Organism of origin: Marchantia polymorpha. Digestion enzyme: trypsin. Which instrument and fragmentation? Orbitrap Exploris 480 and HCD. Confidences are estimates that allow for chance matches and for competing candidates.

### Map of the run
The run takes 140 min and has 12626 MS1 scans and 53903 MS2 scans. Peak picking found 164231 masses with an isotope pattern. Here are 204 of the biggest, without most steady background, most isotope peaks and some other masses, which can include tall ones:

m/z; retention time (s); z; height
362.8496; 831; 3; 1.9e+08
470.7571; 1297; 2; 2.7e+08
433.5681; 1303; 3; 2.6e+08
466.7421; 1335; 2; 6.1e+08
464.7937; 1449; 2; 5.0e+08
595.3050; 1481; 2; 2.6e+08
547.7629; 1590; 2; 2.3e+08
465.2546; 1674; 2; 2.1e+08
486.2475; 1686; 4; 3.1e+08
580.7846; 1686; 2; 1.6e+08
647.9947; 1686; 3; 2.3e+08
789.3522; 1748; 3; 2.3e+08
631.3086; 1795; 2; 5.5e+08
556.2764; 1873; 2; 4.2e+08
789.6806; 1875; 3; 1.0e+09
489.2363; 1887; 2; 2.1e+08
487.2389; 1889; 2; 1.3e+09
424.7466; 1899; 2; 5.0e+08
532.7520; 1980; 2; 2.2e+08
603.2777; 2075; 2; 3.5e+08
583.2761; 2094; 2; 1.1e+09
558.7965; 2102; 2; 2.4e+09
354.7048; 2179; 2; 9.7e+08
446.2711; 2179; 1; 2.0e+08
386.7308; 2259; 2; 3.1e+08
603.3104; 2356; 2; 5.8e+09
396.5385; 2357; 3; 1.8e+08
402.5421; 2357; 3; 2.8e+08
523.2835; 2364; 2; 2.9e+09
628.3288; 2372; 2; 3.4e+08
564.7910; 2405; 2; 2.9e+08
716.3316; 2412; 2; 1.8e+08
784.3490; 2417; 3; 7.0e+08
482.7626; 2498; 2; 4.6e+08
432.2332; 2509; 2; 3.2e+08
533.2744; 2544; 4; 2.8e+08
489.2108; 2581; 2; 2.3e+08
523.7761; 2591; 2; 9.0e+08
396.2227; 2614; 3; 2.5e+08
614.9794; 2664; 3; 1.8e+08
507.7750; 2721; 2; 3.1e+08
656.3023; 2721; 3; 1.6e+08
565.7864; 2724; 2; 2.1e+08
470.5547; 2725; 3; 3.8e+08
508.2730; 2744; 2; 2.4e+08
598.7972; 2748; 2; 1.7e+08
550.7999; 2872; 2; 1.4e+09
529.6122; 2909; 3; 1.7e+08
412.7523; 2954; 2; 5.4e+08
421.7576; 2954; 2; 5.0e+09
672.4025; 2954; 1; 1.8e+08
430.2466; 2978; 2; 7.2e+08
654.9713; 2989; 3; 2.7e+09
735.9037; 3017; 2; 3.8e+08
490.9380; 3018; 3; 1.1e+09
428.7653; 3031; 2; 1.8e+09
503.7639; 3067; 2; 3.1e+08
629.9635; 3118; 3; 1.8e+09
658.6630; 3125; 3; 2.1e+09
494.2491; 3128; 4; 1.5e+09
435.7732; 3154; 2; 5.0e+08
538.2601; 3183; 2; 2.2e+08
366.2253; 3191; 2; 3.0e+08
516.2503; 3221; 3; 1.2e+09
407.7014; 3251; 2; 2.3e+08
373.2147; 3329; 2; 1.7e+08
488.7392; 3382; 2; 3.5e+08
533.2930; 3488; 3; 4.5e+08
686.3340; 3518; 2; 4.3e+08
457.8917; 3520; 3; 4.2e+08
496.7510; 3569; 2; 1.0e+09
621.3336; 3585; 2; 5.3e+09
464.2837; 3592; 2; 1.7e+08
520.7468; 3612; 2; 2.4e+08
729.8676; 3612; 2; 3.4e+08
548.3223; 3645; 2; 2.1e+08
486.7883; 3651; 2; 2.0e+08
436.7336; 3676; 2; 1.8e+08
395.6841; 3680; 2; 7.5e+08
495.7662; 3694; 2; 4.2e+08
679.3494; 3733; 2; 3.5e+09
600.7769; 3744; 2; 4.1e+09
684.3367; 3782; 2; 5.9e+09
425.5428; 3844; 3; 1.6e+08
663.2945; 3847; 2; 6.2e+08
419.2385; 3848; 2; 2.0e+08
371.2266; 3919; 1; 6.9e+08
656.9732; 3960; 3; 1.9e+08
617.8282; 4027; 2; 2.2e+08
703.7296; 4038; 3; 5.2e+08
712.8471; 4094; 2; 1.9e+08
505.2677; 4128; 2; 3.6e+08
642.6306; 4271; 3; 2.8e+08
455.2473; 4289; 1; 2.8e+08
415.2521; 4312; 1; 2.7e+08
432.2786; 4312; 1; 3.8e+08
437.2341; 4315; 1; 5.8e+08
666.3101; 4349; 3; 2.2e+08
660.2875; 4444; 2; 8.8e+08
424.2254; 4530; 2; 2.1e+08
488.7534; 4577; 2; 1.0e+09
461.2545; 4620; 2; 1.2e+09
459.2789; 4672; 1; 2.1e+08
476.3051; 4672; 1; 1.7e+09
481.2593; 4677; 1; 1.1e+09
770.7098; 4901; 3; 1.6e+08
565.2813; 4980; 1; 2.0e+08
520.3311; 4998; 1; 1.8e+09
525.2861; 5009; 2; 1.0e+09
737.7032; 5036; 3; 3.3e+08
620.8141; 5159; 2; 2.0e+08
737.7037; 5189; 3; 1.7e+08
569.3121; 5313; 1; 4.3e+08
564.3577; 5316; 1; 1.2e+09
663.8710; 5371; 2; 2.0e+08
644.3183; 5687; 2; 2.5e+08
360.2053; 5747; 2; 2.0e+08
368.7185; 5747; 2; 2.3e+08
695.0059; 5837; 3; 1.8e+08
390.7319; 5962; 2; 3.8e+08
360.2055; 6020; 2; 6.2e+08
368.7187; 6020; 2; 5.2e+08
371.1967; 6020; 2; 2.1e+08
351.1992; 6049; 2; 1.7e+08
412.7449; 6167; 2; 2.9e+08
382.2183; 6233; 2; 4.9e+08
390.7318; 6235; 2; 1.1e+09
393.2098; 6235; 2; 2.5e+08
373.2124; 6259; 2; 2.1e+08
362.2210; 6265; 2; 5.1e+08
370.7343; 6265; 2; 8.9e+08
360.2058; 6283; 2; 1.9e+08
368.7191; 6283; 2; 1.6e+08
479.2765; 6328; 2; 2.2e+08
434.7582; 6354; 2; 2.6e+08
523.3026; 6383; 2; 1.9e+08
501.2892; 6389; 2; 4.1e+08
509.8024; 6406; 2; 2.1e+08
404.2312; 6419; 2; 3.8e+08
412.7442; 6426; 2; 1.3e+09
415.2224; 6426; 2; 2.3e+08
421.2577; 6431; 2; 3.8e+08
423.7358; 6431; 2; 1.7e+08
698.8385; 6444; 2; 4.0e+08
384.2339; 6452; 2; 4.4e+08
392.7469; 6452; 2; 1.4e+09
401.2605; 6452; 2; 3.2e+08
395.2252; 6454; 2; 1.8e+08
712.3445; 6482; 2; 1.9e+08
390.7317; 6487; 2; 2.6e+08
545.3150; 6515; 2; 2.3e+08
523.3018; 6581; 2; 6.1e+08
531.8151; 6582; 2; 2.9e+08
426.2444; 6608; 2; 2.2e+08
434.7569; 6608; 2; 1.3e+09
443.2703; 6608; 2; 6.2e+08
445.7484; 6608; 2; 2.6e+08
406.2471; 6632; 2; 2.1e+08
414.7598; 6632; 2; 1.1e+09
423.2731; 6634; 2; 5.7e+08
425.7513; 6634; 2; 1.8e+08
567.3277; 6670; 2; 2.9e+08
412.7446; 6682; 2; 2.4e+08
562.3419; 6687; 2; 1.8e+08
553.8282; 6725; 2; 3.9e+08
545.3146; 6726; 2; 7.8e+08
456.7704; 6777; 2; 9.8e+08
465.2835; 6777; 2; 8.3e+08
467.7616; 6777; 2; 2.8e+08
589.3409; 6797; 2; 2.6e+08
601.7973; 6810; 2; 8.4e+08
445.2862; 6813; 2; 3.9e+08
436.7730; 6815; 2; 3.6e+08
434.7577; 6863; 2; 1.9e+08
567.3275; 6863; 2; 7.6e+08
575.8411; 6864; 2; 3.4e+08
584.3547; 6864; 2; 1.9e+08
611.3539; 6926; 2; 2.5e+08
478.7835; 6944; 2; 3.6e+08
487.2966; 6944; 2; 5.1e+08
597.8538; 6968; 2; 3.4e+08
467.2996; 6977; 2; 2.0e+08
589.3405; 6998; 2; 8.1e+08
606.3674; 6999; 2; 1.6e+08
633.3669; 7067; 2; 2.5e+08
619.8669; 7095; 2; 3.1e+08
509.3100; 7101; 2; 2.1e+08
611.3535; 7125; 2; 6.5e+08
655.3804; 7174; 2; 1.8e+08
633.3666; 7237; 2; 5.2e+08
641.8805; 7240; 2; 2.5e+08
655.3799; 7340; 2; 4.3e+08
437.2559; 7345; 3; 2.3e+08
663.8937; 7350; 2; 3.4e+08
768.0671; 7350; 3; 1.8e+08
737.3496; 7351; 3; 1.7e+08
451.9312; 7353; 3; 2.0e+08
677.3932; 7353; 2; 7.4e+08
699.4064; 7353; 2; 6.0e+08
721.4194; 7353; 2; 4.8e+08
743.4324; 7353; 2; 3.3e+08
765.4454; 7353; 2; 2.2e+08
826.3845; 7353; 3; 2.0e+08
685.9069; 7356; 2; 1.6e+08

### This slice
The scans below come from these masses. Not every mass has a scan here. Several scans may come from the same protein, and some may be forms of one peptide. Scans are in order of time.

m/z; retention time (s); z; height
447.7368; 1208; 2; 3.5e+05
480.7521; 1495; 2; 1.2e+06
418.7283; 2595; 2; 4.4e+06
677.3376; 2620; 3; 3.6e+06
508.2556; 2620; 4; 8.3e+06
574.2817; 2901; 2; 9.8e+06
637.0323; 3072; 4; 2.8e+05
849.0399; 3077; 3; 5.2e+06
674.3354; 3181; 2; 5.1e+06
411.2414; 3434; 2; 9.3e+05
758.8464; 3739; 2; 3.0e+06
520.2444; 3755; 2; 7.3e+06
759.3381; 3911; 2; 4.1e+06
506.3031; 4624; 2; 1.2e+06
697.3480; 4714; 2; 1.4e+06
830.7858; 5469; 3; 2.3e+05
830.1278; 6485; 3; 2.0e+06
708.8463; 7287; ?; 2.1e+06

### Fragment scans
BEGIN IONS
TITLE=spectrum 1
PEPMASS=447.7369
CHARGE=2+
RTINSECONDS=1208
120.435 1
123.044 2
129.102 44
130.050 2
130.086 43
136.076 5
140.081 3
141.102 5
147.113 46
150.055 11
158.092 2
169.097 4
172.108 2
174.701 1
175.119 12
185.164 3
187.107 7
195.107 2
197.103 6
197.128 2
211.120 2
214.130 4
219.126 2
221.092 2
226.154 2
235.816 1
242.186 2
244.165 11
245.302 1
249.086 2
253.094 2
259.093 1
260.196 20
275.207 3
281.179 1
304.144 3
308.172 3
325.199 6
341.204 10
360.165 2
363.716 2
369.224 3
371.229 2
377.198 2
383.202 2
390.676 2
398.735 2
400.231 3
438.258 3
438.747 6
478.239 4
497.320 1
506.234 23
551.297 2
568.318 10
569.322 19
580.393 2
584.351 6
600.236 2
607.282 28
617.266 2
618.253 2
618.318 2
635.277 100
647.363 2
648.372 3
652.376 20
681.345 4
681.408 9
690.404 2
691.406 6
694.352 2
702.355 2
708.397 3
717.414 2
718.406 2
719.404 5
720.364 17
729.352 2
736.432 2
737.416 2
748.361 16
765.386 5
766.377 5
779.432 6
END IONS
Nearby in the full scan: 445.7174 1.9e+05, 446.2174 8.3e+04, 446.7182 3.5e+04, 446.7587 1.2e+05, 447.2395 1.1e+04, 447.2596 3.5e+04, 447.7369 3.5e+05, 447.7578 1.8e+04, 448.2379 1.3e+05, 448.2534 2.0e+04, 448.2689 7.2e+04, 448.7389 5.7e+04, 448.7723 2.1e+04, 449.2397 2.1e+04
Possible identities:
1. GRYEEIK, 85%
Peaks accounted for:
y1-H2O 129.102
y1-NH3 130.086
immonium Y 136.076
y1 147.113
b2-NH3 197.103
b2 214.130
y2-H2O 242.186
internal EE 259.093
y2 260.196
b3-NH3 360.165
y3-H2O 371.229
a4 478.239
b4 506.234
a5 607.282
b5-H2O 617.266
b5-NH3 618.253
b5 635.277
y5 681.345
a6 720.364
b6 748.361

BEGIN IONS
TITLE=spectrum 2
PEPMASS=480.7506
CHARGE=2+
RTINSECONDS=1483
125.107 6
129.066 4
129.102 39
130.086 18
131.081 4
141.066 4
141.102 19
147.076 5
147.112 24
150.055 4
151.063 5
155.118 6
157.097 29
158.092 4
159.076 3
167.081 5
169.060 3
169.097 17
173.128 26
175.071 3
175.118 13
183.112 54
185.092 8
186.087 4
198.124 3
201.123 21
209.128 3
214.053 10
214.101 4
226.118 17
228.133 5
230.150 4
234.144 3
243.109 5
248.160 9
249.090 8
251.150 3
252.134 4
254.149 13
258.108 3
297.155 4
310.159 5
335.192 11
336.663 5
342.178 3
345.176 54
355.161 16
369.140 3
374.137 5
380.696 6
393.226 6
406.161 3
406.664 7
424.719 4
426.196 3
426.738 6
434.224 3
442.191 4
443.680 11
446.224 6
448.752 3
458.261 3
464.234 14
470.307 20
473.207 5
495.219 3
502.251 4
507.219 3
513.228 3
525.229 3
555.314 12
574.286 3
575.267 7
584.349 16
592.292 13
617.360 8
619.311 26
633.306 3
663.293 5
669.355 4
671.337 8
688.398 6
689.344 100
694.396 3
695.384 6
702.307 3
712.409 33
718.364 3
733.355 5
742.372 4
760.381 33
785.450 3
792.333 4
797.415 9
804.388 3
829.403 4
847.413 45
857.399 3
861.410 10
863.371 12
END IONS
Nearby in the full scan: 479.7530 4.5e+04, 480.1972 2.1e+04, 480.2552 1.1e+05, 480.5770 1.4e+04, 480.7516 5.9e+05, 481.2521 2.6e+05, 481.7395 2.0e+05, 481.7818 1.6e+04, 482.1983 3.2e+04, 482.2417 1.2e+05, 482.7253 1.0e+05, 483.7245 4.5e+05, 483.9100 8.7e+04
Possible identities:
1. LSAPQESTK, 99%
Peaks accounted for:
y1-H2O 129.102
y1-NH3 130.086
internal SA-CO 131.081
internal SA-H2O 141.066
internal AP-CO 141.102
y1 147.112
internal SA 159.076
internal AP 169.097
a2 173.128
b2-H2O 183.112
internal PQ-CO 198.124
b2 201.123
internal PQ 226.118
y2-H2O 230.150
y2 248.160
b3-H2O 254.149
internal QE 258.108
internal APQ 297.155
y3 335.192
y6-NH3++ 336.663
y6++ 345.176
internal PQE 355.161
y7++ 380.696
internal APQE 426.196
internal PQES 442.191
y4-H2O 446.224
y4 464.234
y5-H2O 574.286
y5-NH3 575.267
y5 592.292
y6-H2O 671.337
y6 689.344
y7-H2O 742.372
y7 760.381
y8-H2O 829.403
y8 847.413

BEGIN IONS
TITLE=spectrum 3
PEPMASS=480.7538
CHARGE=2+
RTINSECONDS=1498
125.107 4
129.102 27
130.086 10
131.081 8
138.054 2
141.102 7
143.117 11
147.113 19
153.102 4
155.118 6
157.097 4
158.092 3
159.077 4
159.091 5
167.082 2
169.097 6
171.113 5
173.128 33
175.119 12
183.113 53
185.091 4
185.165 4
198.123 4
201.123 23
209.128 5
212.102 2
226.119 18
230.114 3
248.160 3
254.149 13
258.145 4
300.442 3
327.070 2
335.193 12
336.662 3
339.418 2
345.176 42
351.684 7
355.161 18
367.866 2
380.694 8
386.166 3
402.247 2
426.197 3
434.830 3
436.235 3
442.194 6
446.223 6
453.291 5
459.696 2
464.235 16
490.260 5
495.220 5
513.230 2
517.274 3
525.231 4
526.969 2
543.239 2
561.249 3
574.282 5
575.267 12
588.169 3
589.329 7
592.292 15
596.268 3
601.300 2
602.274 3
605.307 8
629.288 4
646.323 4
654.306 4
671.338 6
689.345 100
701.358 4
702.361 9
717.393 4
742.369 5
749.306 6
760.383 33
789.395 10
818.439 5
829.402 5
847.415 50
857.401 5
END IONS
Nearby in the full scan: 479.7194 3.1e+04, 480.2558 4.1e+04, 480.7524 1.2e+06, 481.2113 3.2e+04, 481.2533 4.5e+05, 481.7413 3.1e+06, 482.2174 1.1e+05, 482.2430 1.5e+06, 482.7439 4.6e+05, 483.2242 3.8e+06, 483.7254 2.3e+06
The same precursor as scan 2 and at about the same time. Recurring here: scan 2's y3, y4, y5, y6, y6++, y7, y7++ and y8.
Possible identities:
1. LSAPQESTK, 99%
Peaks accounted for:
y1-H2O 129.102
y1-NH3 130.086
internal SA-CO 131.081
internal AP-CO 141.102
y1 147.113
internal SA 159.077
internal AP 169.097
a2 173.128
b2-H2O 183.113
internal PQ-CO 198.123
b2 201.123
internal PQ 226.119
y2 248.160
b3-H2O 254.149
y3 335.193
y6-NH3++ 336.662
y6++ 345.176
internal PQE 355.161
y7++ 380.694
internal APQE 426.197
internal PQES 442.194
y4-H2O 446.223
y4 464.235
internal PQEST 543.239
y5-H2O 574.282
y5-NH3 575.267
y5 592.292
y6-H2O 671.338
y6 689.345
y7-H2O 742.369
y7 760.383
y8-H2O 829.402
y8 847.415

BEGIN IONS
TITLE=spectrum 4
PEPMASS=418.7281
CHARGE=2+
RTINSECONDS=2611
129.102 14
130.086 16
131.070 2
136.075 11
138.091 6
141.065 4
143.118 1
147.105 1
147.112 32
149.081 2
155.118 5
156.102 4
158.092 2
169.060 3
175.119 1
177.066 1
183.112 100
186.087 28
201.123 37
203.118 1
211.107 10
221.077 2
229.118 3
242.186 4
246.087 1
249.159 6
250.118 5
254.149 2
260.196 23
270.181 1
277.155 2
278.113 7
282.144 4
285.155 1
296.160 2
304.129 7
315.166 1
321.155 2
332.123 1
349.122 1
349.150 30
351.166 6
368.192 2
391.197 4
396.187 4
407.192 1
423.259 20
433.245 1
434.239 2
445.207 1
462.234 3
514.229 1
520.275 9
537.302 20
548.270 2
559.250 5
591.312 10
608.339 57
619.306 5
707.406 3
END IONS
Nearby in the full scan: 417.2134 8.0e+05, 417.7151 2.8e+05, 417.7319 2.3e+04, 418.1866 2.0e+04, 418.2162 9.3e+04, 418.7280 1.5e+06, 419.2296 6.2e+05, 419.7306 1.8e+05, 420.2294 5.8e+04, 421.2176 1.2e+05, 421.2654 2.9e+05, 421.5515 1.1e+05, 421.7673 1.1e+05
Possible identities:
1. EVANYLK, 99%
Peaks accounted for:
y1-H2O 129.102
y1-NH3 130.086
immonium Y 136.075
y1 147.112
internal AN-CO 158.092
internal AN 186.087
a2 201.123
b2-H2O 211.107
b2 229.118
y2-H2O 242.186
internal YL-CO 249.159
internal NY-CO 250.118
y2 260.196
internal YL 277.155
internal NY 278.113
b3-H2O 282.144
internal VAN 285.155
y5-NH3++ 296.160
internal ANY 349.150
internal NYL 391.197
b4-H2O 396.187
y3 423.259
internal ANYL 462.234
y4-NH3 520.275
y4 537.302
b5-H2O 559.250
y5-NH3 591.312
y5 608.339
y6 707.406

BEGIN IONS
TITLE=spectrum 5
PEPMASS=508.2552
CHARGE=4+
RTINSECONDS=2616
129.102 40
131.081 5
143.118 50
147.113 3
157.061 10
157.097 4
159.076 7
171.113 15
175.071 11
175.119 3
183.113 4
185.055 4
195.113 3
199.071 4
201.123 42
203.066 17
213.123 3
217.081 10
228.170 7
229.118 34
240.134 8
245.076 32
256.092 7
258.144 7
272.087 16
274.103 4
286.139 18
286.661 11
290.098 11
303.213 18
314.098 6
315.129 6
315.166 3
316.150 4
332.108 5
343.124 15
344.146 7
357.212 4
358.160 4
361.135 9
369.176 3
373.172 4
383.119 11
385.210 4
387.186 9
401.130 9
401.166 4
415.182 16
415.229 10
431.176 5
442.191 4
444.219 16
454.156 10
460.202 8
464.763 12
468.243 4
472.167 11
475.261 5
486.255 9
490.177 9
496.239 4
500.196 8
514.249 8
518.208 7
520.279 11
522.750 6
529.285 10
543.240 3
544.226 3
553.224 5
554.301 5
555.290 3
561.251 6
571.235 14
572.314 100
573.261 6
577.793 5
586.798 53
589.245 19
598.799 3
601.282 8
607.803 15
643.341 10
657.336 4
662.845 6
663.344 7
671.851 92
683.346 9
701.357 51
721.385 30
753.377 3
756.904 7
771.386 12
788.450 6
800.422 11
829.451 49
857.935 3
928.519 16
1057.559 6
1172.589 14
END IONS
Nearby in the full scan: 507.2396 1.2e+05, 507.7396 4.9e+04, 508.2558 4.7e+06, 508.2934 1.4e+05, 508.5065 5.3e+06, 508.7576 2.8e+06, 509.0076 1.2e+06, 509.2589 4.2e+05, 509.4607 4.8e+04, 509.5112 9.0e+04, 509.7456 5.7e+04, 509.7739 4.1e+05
Possible identities:
1. VESDSAVGIDEVKEPGDRK, 99%
Peaks accounted for:
y1-H2O 129.102
internal SA-CO 131.081
internal AV-CO 143.118
y1 147.113
internal VG 157.097
internal SA 159.076
internal AV 171.113
internal SD-CO 175.071
internal SD-H2O 185.055
internal ES-H2O 199.071
a2 201.123
internal SD 203.066
internal ES 217.081
internal VK 228.170
b2 229.118
internal KE-H2O 240.134
internal DE 245.076
internal DSA-H2O 256.092
internal KE 258.144
internal SDS-H2O 272.087
internal DSA 274.103
internal GID 286.139
y5++ 286.661
internal SDS 290.098
y2 303.213
internal ESD-H2O 314.098
internal SAVG 315.166
b3 316.150
internal ESD 332.108
internal DEV 344.146
internal EVK 357.212
internal IDE 358.160
internal SDSA 361.135
internal DSAV 373.172
internal VGID 385.210
internal GIDE 415.182
y7++ 415.229
b4 431.176
y8++ 464.763
y4 475.261
internal EVKE 486.255
b5-H2O 500.196
b5 518.208
y9-H2O++ 520.279
y9++ 529.285
y5-H2O 554.301
y5-NH3 555.290
a6 561.251
b6-H2O 571.235
y5 572.314
y10-H2O++ 577.793
y10++ 586.798
b6 589.245
y11++ 643.341
y12-H2O++ 662.845
y12-NH3++ 663.344
y12++ 671.851
y6-H2O 683.346
y6 701.357
y13++ 721.385
y14++ 756.904
y15++ 800.422
y7 829.451
y16++ 857.935
y8 928.519
y9 1057.559
y10 1172.589

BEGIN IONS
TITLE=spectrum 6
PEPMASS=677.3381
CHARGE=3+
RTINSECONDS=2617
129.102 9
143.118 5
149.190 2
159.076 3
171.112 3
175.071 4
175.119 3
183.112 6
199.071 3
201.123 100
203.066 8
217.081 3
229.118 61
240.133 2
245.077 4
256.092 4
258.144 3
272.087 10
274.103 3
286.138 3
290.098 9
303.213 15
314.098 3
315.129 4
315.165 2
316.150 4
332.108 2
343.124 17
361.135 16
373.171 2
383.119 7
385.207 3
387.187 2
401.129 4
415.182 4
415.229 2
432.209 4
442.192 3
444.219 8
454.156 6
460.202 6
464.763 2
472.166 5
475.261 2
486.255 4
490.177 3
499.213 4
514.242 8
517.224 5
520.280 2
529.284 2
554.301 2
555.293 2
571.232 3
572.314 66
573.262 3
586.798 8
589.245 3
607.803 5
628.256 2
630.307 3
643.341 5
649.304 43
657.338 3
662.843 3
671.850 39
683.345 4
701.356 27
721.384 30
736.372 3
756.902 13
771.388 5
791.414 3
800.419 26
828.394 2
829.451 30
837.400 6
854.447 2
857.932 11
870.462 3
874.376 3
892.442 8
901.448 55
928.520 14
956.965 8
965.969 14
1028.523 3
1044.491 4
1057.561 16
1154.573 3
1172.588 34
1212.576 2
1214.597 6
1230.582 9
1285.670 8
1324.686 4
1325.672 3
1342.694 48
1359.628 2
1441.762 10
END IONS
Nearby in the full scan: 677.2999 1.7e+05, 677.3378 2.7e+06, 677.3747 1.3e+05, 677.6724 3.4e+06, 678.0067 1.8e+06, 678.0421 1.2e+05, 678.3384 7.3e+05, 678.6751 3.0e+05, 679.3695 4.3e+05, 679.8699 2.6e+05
The same neutral mass as scan 5, in a different charge state and at about the same time. The peaks in common include that scan's y10, y10++, y11++, y12++, y13++, y14++, y15++ and y16++.
Possible identities:
1. VESDSAVGIDEVKEPGDRK, 99%
Peaks accounted for:
y1-H2O 129.102
internal AV-CO 143.118
internal SA 159.076
internal AV 171.112
internal SD-CO 175.071
internal ES-H2O 199.071
a2 201.123
internal SD 203.066
internal ES 217.081
b2 229.118
internal KE-H2O 240.133
internal DE 245.077
internal DSA-H2O 256.092
internal KE 258.144
internal SDS-H2O 272.087
internal DSA 274.103
internal GID 286.138
internal SDS 290.098
y2 303.213
internal ESD-H2O 314.098
internal SAVG 315.165
b3 316.150
internal ESD 332.108
internal SDSA 361.135
internal DSAV 373.171
internal VGID 385.207
internal GIDE 415.182
y7++ 415.229
y8++ 464.763
y4 475.261
internal EVKE 486.255
y9-H2O++ 520.280
y9++ 529.284
y5-H2O 554.301
y5-NH3 555.293
b6-H2O 571.232
y5 572.314
y10++ 586.798
b6 589.245
y11++ 643.341
y12-H2O++ 662.843
y12++ 671.850
y6-H2O 683.345
y6 701.356
y13++ 721.384
y14++ 756.902
y15-H2O++ 791.414
y15++ 800.419
y7 829.451
y16++ 857.932
y17-H2O++ 892.442
y17++ 901.448
y8 928.520
y18-H2O++ 956.965
y18++ 965.969
y9 1057.561
y10-H2O 1154.573
y10 1172.588
y11 1285.670
y12-H2O 1324.686
y12-NH3 1325.672
y12 1342.694
y13 1441.762

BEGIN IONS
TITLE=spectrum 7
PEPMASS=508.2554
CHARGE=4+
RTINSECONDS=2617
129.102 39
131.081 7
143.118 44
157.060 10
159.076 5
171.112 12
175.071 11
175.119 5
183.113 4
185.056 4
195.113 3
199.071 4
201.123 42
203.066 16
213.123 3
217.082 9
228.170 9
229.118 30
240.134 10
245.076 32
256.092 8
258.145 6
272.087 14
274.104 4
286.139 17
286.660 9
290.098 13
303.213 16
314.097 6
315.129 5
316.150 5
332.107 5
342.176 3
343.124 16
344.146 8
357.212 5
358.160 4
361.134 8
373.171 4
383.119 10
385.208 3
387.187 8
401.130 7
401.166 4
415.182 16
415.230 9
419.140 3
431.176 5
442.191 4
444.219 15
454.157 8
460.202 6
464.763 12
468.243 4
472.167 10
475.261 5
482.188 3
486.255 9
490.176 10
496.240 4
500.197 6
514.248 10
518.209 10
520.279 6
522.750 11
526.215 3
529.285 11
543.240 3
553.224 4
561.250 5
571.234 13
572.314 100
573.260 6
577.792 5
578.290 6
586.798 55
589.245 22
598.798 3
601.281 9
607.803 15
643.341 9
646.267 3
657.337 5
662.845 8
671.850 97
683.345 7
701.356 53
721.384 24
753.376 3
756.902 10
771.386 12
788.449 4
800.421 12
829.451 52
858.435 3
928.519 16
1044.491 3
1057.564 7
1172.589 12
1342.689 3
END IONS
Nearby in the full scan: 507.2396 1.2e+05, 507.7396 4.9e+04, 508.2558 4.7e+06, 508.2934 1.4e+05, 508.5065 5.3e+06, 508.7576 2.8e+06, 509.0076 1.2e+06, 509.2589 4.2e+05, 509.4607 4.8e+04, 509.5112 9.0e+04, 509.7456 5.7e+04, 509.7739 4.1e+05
The same neutral mass as scan 6, at another charge and at about the same time. The peaks in common include that scan's y10, y10++, y11++, y12, y12++, y13++, y14++ and y15++.
Possible identities:
1. VESDSAVGIDEVKEPGDRK, 99%
Peaks accounted for:
y1-H2O 129.102
internal SA-CO 131.081
internal AV-CO 143.118
internal SA 159.076
internal AV 171.112
internal SD-CO 175.071
internal SD-H2O 185.056
internal ES-H2O 199.071
a2 201.123
internal SD 203.066
internal ES 217.082
internal VK 228.170
b2 229.118
internal KE-H2O 240.134
internal DE 245.076
internal DSA-H2O 256.092
internal KE 258.145
internal SDS-H2O 272.087
internal DSA 274.104
internal GID 286.139
y5++ 286.660
internal SDS 290.098
y2 303.213
internal ESD-H2O 314.097
b3 316.150
internal ESD 332.107
y6-H2O++ 342.176
internal DEV 344.146
internal EVK 357.212
internal IDE 358.160
internal SDSA 361.134
internal DSAV 373.171
internal VGID 385.208
internal GIDE 415.182
y7++ 415.230
internal ESDS 419.140
b4 431.176
y8++ 464.763
y4 475.261
internal EVKE 486.255
b5-H2O 500.197
b5 518.209
y9-H2O++ 520.279
y9++ 529.285
a6 561.250
b6-H2O 571.234
y5 572.314
y10-H2O++ 577.792
y10-NH3++ 578.290
y10++ 586.798
b6 589.245
y11++ 643.341
y12-H2O++ 662.845
y12++ 671.850
y6-H2O 683.345
y6 701.356
y13++ 721.384
y14++ 756.902
y15++ 800.421
y7 829.451
y8 928.519
y9 1057.564
y10 1172.589
y12 1342.689

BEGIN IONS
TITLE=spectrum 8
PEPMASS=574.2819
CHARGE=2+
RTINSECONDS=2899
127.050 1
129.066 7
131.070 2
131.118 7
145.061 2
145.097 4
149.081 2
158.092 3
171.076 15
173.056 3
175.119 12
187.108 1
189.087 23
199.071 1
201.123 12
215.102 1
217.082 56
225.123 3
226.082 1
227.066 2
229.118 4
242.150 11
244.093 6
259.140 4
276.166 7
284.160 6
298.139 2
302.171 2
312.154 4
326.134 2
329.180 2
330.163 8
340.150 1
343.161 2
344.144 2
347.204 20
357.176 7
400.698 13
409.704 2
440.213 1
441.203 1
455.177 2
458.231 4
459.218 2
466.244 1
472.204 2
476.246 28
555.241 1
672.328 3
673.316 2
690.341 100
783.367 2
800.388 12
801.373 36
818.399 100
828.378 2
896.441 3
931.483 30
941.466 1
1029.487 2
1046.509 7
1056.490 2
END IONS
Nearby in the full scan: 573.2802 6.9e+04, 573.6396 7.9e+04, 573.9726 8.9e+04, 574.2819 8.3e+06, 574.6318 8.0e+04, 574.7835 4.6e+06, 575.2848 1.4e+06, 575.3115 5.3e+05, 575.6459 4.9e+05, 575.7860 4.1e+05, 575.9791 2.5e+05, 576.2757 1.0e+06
Possible identities:
1. TDIQDVEATR, 99%
Peaks accounted for:
y1-NH3 158.092
y1 175.119
internal DV-CO 187.108
a2 189.087
b2-H2O 199.071
internal DI-CO 201.123
internal DV 215.102
b2 217.082
internal DI 229.118
internal IQ 242.150
internal QD 244.093
y2-NH3 259.140
y2 276.166
a3 302.171
b3-H2O 312.154
internal DVE-H2O 326.134
b3 330.163
internal QDV 343.161
internal DVE 344.144
y3 347.204
internal DIQ 357.176
y7-H2O++ 400.698
y7++ 409.704
b4-H2O 440.213
y4-NH3 459.218
y8++ 466.244
internal DIQD 472.204
y4 476.246
b5-H2O 555.241
y6-NH3 673.316
y6 690.341
y7-H2O 800.388
y7 818.399
y8 931.483
y9-NH3 1029.487
y9 1046.509

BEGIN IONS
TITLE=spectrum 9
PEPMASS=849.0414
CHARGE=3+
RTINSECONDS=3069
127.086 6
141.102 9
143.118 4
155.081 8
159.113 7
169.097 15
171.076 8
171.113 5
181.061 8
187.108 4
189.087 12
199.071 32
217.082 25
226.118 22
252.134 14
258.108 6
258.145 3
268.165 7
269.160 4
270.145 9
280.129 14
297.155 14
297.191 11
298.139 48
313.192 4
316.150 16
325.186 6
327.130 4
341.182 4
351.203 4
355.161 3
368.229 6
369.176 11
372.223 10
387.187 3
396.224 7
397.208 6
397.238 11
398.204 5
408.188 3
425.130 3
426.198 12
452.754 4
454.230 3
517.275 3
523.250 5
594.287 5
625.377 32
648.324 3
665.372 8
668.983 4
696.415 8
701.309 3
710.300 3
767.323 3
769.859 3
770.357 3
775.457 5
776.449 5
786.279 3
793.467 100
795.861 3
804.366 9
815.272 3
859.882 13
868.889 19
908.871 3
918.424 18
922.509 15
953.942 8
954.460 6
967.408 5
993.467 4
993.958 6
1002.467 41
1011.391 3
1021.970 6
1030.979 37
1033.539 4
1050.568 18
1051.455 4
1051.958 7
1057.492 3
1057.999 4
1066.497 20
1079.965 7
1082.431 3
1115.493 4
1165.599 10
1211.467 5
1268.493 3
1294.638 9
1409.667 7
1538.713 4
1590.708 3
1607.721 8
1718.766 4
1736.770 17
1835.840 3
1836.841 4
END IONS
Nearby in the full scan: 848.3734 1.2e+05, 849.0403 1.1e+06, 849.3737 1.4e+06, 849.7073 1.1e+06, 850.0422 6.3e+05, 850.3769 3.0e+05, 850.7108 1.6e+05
Possible identities:
1. ESVAGPAVES[+79.9663]EDEDQEPAPRPQK, 99%
Peaks accounted for:
internal GP-CO 127.086
internal PA-CO 141.102
internal VA-CO 143.118
internal GP 155.081
internal SV-CO 159.113
internal PA 169.097
internal VA 171.113
internal SV 187.108
a2 189.087
b2-H2O 199.071
b2 217.082
internal PQ 226.118
internal QE 258.108
y2-NH3 258.145
internal PAV 268.165
internal AGPA 297.155
b3-H2O 298.139
y5++ 313.192
b3 316.150
internal VAGP 325.186
internal QEP 355.161
b4-H2O 369.176
y3 372.223
b4 387.187
internal PAVE 397.208
y7++ 397.238
b5-H2O 426.198
y8-H2O++ 452.754
y9-NH3++ 517.275
b6-H2O 523.250
b7-H2O 594.287
y5 625.377
y6 696.415
y13++ 769.859
y13++ iso1 770.357
y7 793.467
y14-H3PO4++ 804.366
y15-H3PO4++ 868.889
y15-H2O++ 908.871
y16-H3PO4++ 918.424
y8 922.509
y17-H3PO4++ 953.942
y16++ 967.408
y18-H3PO4++ 1002.467
y19-H3PO4++ 1030.979
y9-NH3 1033.539
y9 1050.568
y18++ 1051.455
y18++ iso1 1051.958
y20-H3PO4++ 1066.497
y19++ 1079.965
y20++ 1115.493
y10 1165.599
y11 1294.638
y12 1409.667
y13 1538.713
y14-H3PO4 1607.721
y15-H3PO4 1736.770
y16-H3PO4 1835.840
y16-H3PO4 iso1 1836.841

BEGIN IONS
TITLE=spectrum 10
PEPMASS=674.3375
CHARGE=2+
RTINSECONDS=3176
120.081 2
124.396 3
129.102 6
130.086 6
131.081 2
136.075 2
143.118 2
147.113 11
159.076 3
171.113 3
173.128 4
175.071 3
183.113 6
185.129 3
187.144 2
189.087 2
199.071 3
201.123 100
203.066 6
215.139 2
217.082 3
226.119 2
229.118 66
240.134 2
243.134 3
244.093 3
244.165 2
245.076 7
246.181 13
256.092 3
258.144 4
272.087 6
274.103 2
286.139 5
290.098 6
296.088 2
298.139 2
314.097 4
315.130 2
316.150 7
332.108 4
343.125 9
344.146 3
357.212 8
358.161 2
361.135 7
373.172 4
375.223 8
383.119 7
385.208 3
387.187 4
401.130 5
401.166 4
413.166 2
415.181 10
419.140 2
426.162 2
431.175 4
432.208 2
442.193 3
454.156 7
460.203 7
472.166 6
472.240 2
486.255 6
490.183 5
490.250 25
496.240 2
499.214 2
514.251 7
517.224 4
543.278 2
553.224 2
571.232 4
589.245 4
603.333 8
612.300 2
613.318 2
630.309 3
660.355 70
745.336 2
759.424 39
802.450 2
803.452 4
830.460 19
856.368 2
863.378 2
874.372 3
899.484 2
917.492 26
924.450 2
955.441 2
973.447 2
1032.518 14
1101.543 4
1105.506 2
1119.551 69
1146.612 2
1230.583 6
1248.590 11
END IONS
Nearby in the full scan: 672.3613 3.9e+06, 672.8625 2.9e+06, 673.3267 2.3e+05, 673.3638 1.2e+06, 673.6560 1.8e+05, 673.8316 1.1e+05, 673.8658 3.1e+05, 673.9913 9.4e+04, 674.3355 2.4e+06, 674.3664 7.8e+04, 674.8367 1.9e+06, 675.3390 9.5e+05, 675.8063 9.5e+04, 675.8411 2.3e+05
Against scan 5, the neutral mass is about 682.33 Da lighter. Shared peaks include that scan's b2, b3, b4, b6 and y1. Moved by the same mass: that scan's y8 to 246.181 (y2 here), y9 to 375.223 (y3 here), y10 to 490.250 (y4 here).
Possible identities:
1. VESDSAVGIDEVK, 99%
Peaks accounted for:
y1-H2O 129.102
y1-NH3 130.086
internal SA-CO 131.081
internal AV-CO 143.118
y1 147.113
internal SA 159.076
internal AV 171.113
internal SD-CO 175.071
internal ES-CO 189.087
internal ES-H2O 199.071
a2 201.123
internal SD 203.066
internal ES 217.082
b2 229.118
internal SAV-H2O 240.134
internal DE 245.076
y2 246.181
internal DSA-H2O 256.092
internal SAV 258.144
internal SDS-H2O 272.087
internal DSA 274.103
internal GID 286.139
internal SDS 290.098
b3-H2O 298.139
internal ESD-H2O 314.097
b3 316.150
internal ESD 332.108
internal DEV 344.146
y3-H2O 357.212
internal IDE 358.161
internal SDSA 361.135
internal DSAV 373.172
y3 375.223
internal VGID 385.208
b4-H2O 413.166
internal GIDE 415.181
internal ESDS 419.140
b4 431.175
y4-H2O 472.240
y4 490.250
b6-H2O 571.232
b6 589.245
y5 603.333
y6 660.355
b8 745.336
y7 759.424
y8 830.460
y9-H2O 899.484
y9 917.492
b10-H2O 955.441
b10 973.447
y10 1032.518
y11-H2O 1101.543
y11 1119.551
y12-H2O 1230.583
y12 1248.590

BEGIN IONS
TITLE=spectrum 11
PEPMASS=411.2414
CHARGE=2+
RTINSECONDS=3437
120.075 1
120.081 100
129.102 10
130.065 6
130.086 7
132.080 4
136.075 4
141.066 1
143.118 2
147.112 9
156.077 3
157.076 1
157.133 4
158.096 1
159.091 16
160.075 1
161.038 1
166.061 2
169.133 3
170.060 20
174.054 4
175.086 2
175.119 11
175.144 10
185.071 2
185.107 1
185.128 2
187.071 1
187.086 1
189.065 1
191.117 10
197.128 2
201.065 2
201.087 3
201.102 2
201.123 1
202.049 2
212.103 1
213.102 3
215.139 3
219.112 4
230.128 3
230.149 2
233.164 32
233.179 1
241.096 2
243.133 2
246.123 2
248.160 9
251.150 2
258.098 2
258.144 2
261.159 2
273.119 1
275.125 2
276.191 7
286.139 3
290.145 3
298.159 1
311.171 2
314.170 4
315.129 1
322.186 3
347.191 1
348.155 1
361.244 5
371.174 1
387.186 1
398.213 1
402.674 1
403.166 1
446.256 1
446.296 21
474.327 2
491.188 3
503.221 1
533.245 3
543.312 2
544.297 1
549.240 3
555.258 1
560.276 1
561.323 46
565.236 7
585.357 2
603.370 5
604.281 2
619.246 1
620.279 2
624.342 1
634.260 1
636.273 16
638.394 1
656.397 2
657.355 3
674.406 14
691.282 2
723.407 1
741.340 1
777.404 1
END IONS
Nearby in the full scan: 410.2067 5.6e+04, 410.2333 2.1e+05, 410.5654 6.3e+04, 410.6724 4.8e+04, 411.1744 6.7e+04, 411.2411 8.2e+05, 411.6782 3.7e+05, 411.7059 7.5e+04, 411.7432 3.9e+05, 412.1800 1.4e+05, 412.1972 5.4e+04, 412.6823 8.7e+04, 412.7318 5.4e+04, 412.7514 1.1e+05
Possible identities:
1. FAEILTK, 85%
2. FLAELTK, 5%
Peaks accounted for (top candidate):
immonium F 120.081
y1-H2O 129.102
y1-NH3 130.086
y1 147.112
a2 191.117
b2-H2O 201.102
b2 219.112
y2-H2O 230.149
y2 248.160
internal AEI 314.170
b3 348.155
y3 361.244
y4 474.327
y5-H2O 585.357
y5 603.370
y6-H2O 656.397
b6-H2O 657.355
y6 674.406

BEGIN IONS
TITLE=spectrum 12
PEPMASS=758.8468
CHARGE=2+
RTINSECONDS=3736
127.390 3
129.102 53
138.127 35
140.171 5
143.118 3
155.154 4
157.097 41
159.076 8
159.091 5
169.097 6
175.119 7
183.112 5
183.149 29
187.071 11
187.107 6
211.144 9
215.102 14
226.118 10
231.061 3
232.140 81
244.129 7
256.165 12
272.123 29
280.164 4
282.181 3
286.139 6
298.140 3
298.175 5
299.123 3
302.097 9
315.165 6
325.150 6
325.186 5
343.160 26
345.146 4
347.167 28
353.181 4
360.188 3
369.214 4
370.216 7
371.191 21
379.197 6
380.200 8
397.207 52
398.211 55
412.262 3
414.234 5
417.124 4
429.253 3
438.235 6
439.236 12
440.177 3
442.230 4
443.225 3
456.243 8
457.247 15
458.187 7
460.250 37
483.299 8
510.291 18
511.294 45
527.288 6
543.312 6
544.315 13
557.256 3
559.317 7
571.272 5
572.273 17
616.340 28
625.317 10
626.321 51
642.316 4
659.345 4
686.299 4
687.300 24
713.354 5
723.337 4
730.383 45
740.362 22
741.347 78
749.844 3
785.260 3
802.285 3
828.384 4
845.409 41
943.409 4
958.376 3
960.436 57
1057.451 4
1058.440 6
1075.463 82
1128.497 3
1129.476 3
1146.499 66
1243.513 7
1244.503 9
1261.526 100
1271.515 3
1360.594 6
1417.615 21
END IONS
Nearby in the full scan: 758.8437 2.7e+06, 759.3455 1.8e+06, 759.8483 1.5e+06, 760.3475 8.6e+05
Possible identities:
1. VGVDADDDNGVLDGR, 99%
Peaks accounted for:
a2 129.102
b2 157.097
internal DA-CO 159.076
y1 175.119
internal DA 187.071
internal VD-CO 187.107
internal VD 215.102
internal DD 231.061
y2 232.140
b3 256.165
internal GVD 272.123
internal VDA 286.139
internal DAD 302.097
internal GVDA 343.160
y3 347.167
b4-H2O 353.181
b4 371.191
a5 414.234
internal DADD 417.124
b5 442.230
y4-NH3 443.225
y4 460.250
b6 557.256
y5 559.317
y6 616.340
y7-NH3 713.354
y7 730.383
parent-H2O++ 749.844
y8-NH3 828.384
y8 845.409
y9-NH3 943.409
b10 958.376
y9 960.436
y10-NH3 1058.440
y10 1075.463
y11-H2O 1128.497
y11-NH3 1129.476
y11 1146.499
y12-H2O 1243.513
y12-NH3 1244.503
y12 1261.526
y13 1360.594
y14 1417.615

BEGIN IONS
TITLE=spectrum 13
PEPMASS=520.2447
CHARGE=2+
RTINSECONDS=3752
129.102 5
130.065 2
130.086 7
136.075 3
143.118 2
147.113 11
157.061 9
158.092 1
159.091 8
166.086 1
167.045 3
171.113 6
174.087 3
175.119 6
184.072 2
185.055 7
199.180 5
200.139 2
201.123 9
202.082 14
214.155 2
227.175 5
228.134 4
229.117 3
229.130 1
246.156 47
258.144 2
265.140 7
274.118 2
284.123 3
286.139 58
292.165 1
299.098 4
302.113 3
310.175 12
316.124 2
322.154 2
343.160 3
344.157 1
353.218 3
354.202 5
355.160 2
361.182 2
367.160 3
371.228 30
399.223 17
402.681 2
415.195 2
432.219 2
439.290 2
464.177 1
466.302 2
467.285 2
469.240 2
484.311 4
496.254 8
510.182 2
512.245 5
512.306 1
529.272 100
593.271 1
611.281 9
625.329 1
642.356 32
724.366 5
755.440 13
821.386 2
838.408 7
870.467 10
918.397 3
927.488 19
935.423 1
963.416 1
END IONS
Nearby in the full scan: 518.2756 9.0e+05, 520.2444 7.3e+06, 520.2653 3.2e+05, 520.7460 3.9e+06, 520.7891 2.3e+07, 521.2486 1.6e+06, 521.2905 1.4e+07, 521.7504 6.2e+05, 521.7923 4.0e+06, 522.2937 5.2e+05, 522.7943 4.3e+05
Possible identities:
1. SNNLDWYK, 99%
Peaks accounted for:
y1-H2O 129.102
y1-NH3 130.086
immonium Y 136.075
y1 147.113
immonium W 159.091
a2 174.087
b2-H2O 184.072
b2-NH3 185.055
b2 202.082
y2-H2O 292.165
b3-NH3 299.098
y2 310.175
b3 316.124
y3 496.254
y4-H2O 593.271
y4 611.281
y5 724.366
y6-NH3 821.386
y6 838.408
y7-NH3 935.423
Probable co-eluting peptide: LGDIIPADAR/2 at m/z 520.79, with b2 171.113, y1 175.119, y2 246.156, b3 286.139, y3 361.182, b4 399.223, y4 432.219, b5 512.306, y5 529.272, y6 642.356, y7 755.440, y8 870.467, y9 927.488

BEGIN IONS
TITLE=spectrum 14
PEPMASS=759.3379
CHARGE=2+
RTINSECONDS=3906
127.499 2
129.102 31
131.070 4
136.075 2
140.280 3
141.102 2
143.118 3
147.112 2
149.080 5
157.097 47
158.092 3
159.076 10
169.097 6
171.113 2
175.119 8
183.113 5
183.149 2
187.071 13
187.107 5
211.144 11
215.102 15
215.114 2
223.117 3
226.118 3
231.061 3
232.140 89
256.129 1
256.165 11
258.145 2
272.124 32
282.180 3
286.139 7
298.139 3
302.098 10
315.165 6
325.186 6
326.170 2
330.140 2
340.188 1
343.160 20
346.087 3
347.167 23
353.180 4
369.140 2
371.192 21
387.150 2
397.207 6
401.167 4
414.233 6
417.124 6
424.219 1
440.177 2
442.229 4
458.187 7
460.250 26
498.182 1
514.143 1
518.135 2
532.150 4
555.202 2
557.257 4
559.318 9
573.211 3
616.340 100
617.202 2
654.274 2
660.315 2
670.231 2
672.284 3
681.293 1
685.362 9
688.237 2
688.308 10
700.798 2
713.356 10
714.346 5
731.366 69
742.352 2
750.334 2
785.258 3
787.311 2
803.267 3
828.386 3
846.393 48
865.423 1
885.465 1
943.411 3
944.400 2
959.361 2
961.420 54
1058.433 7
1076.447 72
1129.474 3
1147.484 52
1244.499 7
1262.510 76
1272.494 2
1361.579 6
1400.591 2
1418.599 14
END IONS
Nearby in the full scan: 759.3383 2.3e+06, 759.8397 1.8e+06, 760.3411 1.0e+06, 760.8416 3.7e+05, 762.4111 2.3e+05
Against scan 12, this peptide measures about 0.98 Da heavier. The peaks in common include scan 12's b5, b6, y1, y2, y3, y4, y5 and y6. Shifted by that mass: scan 12's b10 to 959.361, y7 to 731.366, y8 to 846.393, y9 to 961.420, y10 to 1076.447.
Possible identities:
1. VGVDADDDN[+0.9840]GVLDGR, 99%
Peaks accounted for:
a2 129.102
b2 157.097
y1-NH3 158.092
internal DA-CO 159.076
y1 175.119
internal DA 187.071
internal VD-CO 187.107
internal VD 215.102
y2-NH3 215.114
internal DD 231.061
y2 232.140
b3 256.165
internal GVD 272.124
internal VDA 286.139
internal DAD 302.098
y3-NH3 330.140
internal GVDA 343.160
internal DDD 346.087
y3 347.167
b4-H2O 353.180
b4 371.192
internal DN[+0.9840]GV 387.150
internal VDAD 401.167
a5 414.233
internal DADD 417.124
b5-H2O 424.219
b5 442.229
y4 460.250
b6 557.257
y5 559.318
y6 616.340
b7-H2O 654.274
b7 672.284
y13++ 681.293
y14-H2O++ 700.798
y7-H2O 713.356
y7-NH3 714.346
y7 731.366
parent-H2O++ 750.334
b8 787.311
y8-H2O 828.386
y8 846.393
y9-H2O 943.411
y9-NH3 944.400
b10 959.361
y9 961.420
b11 1058.433
y10 1076.447
y11-H2O 1129.474
y11 1147.484
y12-H2O 1244.499
y12 1262.510
y13 1361.579
y14-H2O 1400.591
y14 1418.599

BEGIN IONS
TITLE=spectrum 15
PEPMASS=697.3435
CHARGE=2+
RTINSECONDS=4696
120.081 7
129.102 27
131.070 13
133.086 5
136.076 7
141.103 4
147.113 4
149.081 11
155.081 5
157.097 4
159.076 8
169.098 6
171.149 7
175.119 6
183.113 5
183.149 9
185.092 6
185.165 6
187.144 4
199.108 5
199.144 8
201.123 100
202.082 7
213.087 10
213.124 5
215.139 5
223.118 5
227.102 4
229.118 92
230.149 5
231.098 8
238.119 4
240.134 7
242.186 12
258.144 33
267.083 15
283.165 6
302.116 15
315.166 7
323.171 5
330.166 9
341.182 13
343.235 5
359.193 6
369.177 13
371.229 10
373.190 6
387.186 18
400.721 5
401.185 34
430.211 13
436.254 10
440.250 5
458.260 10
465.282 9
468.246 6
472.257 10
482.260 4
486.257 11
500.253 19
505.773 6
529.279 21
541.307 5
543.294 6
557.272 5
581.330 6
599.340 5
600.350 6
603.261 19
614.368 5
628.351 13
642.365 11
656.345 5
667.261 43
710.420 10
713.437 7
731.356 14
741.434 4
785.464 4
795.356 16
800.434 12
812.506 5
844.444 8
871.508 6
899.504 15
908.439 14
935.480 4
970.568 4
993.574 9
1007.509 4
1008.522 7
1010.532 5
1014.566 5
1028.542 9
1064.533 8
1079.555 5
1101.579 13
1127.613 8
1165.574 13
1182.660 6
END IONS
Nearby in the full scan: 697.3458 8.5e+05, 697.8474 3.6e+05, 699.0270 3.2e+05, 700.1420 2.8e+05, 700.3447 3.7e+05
Possible identities:
1. VETGVIKPGM[+15.9949]VVC[+45.9877], 65%
2. VETGVIKP[+15.9949]GMVVC[+45.9877], 35%
Peaks accounted for (top candidate):
a2 201.123
b2 229.118
internal TGV-H2O 240.134
internal TGV 258.144
y2 267.083
internal PGM[+15.9949] 302.116
b3 330.166
a4 359.193
b4-H2O 369.177
internal TGVI 371.229
b4 387.186
internal PGM[+15.9949]V 401.185
internal KPGM[+15.9949] 430.211
a5 458.260
b5-H2O 468.246
b5 486.257
internal PGM[+15.9949]VV 500.253
b10-H2O++ 505.773
b6-H2O 581.330
b6 599.340
y6-CH4SO 603.261
y6 667.261
y7-CH4SO 731.356
y7 795.356
y8-CH4SO 844.444
y8 908.439
y9 1007.509
b10-H2O 1010.532
b10 1028.542
y10 1064.533
y11-CH4SO 1101.579
b11 1127.613
y11 1165.574

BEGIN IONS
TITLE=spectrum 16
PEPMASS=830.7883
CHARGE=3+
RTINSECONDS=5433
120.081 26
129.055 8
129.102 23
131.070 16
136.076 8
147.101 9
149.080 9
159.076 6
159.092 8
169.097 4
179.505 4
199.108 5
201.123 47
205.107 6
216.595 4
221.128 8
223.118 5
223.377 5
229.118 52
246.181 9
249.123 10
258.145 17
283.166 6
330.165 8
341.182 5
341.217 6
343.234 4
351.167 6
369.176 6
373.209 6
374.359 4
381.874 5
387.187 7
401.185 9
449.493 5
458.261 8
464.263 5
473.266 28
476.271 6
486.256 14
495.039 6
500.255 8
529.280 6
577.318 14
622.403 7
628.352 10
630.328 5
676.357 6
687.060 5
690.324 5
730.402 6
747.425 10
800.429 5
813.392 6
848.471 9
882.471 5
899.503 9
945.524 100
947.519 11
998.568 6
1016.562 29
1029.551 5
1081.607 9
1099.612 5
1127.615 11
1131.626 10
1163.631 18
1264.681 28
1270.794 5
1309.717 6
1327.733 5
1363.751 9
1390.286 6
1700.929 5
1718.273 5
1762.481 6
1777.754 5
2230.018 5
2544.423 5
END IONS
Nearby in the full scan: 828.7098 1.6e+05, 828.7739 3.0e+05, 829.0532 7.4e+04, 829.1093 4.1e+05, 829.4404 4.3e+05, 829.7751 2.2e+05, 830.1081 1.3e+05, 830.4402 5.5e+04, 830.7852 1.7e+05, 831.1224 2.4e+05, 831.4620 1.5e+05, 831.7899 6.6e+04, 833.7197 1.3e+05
Possible identities:
1. VETGVIKPGM[+15.9949]VVTFAPTGLTTEVK, 99%
Peaks accounted for:
immonium F 120.081
y1-H2O 129.102
internal TG 159.076
internal AP 169.097
internal PT 199.108
a2 201.123
internal TF-CO 221.128
b2 229.118
y2 246.181
internal TF 249.123
internal TGV 258.145
b3 330.165
b4-H2O 369.176
internal TGLT 373.209
b4 387.187
internal PGM[+15.9949]V 401.185
y4-H2O 458.261
y9-H2O++ 464.263
y9++ 473.266
y4 476.271
b5 486.256
internal PGM[+15.9949]VV 500.255
y5 577.318
y7-NH3 730.402
y7 747.425
y8 848.471
y17++ 882.471
y9 945.524
y10 1016.562
a11 1099.612
b11 1127.615
y22++ 1131.626
y11 1163.631
y12 1264.681
b13-H2O 1309.717
b13 1327.733
y13 1363.751

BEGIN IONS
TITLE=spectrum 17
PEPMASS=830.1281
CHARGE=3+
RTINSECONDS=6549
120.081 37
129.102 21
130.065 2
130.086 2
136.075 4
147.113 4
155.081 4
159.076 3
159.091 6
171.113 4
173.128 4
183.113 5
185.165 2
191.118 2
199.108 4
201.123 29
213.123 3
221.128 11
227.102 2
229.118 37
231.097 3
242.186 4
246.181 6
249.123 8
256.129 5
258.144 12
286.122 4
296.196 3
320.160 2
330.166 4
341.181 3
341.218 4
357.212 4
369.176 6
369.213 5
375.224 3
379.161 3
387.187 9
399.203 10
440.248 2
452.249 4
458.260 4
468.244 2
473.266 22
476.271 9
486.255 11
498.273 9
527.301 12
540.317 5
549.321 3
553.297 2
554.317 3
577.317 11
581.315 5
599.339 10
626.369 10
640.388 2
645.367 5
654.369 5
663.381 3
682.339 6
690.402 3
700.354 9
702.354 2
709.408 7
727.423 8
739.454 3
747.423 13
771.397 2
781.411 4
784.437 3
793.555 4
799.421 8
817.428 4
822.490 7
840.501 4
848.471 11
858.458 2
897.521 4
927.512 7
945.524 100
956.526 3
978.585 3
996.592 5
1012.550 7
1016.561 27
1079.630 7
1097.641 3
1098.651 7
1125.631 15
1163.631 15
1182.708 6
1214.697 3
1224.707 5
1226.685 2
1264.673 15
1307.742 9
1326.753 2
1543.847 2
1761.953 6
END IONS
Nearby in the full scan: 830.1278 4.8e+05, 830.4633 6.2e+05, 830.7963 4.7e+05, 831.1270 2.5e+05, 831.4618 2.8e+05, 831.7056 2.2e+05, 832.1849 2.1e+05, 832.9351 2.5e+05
Possible identities:
1. VETGVIKPGMLVTFAPTGLTTEVK, 99%
Peaks accounted for:
immonium F 120.081
y1-H2O 129.102
y1-NH3 130.086
y1 147.113
internal PG 155.081
internal TG 159.076
internal GL 171.113
internal PT 199.108
a2 201.123
internal TF-CO 221.128
b2 229.118
internal ET 231.097
internal IK 242.186
y2 246.181
internal TF 249.123
internal PTG 256.129
internal TGV 258.144
internal PGM 286.122
internal TFA 320.160
b3 330.166
y3-H2O 357.212
b4-H2O 369.176
internal PTGL 369.213
y3 375.224
b4 387.187
internal PGML 399.203
y4-H2O 458.260
b5-H2O 468.244
y9++ 473.266
y4 476.271
b5 486.255
internal PGMLV 498.273
b11-H2O++ 554.317
y5 577.317
b6 599.339
b13-H2O++ 654.369
b13++ 663.381
y6 690.402
y7 747.423
y8 848.471
y9-H2O 927.512
y9 945.524
b19++ 956.526
b10 1012.550
y10 1016.561
a11 1097.641
b11 1125.631
y11 1163.631
b12 1224.707
y12 1264.673
b13-H2O 1307.742
b15 1543.847
y17 1761.953

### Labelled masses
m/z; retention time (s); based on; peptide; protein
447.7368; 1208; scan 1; GRYEEIK; a variant or close relative of Elongation factor 1-alpha (A0A176VWX1)
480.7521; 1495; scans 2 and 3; LSAPQESTK; PWI domain-containing protein (A0A176VTI4)
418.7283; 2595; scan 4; EVANYLK; Elongation factor 1-alpha (A0A176VWX1)
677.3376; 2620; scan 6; VESDSAVGIDEVKEPGDRK; PWI domain-containing protein (A0A176VTI4)
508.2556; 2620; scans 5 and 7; VESDSAVGIDEVKEPGDRK; PWI domain-containing protein (A0A176VTI4)
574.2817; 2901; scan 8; TDIQDVEATR; PWI domain-containing protein (A0A176VTI4)
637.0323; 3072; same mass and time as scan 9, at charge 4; ESVAGPAVES[+79.9663]EDEDQEPAPRPQK; PWI domain-containing protein (A0A176VTI4)
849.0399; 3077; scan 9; ESVAGPAVES[+79.9663]EDEDQEPAPRPQK; PWI domain-containing protein (A0A176VTI4)
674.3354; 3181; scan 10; VESDSAVGIDEVK; PWI domain-containing protein (A0A176VTI4)
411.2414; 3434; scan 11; FAEILTK; a variant or close relative of Elongation factor 1-alpha (A0A176VWX1)
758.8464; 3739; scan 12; VGVDADDDNGVLDGR; PWI domain-containing protein (A0A176VTI4)
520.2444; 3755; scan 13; SNNLDWYK; a variant or close relative of Elongation factor 1-alpha (A0A176VWX1)
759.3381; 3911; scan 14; VGVDADDDN[+0.9840]GVLDGR; PWI domain-containing protein (A0A176VTI4)
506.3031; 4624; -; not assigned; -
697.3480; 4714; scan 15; VETGVIKPGM[+15.9949]VVC[+45.9877] (site uncertain); a variant or close relative of Elongation factor 1-alpha (A0A176VWX1)
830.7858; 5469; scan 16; VETGVIKPGM[+15.9949]VVTFAPTGLTTEVK; a variant or close relative of Elongation factor 1-alpha (A0A176VWX1)
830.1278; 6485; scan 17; VETGVIKPGMLVTFAPTGLTTEVK; Elongation factor 1-alpha (A0A176VWX1)
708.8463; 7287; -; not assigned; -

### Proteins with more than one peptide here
- Scans 1, 4, 11, 13, 15, 16 and 17: 7 peptides of Elongation factor 1-alpha (AXG93_4620s1140, A0A176VWX1) or of its close relatives.
- Scans 2, 3, 5, 6, 7, 8, 9, 10, 12 and 14: 6 peptides of PWI domain-containing protein (AXG93_4776s1050, A0A176VTI4). These scans cover residues 167-175, 492-501, 512-553 and 619-633 of its 688 residues.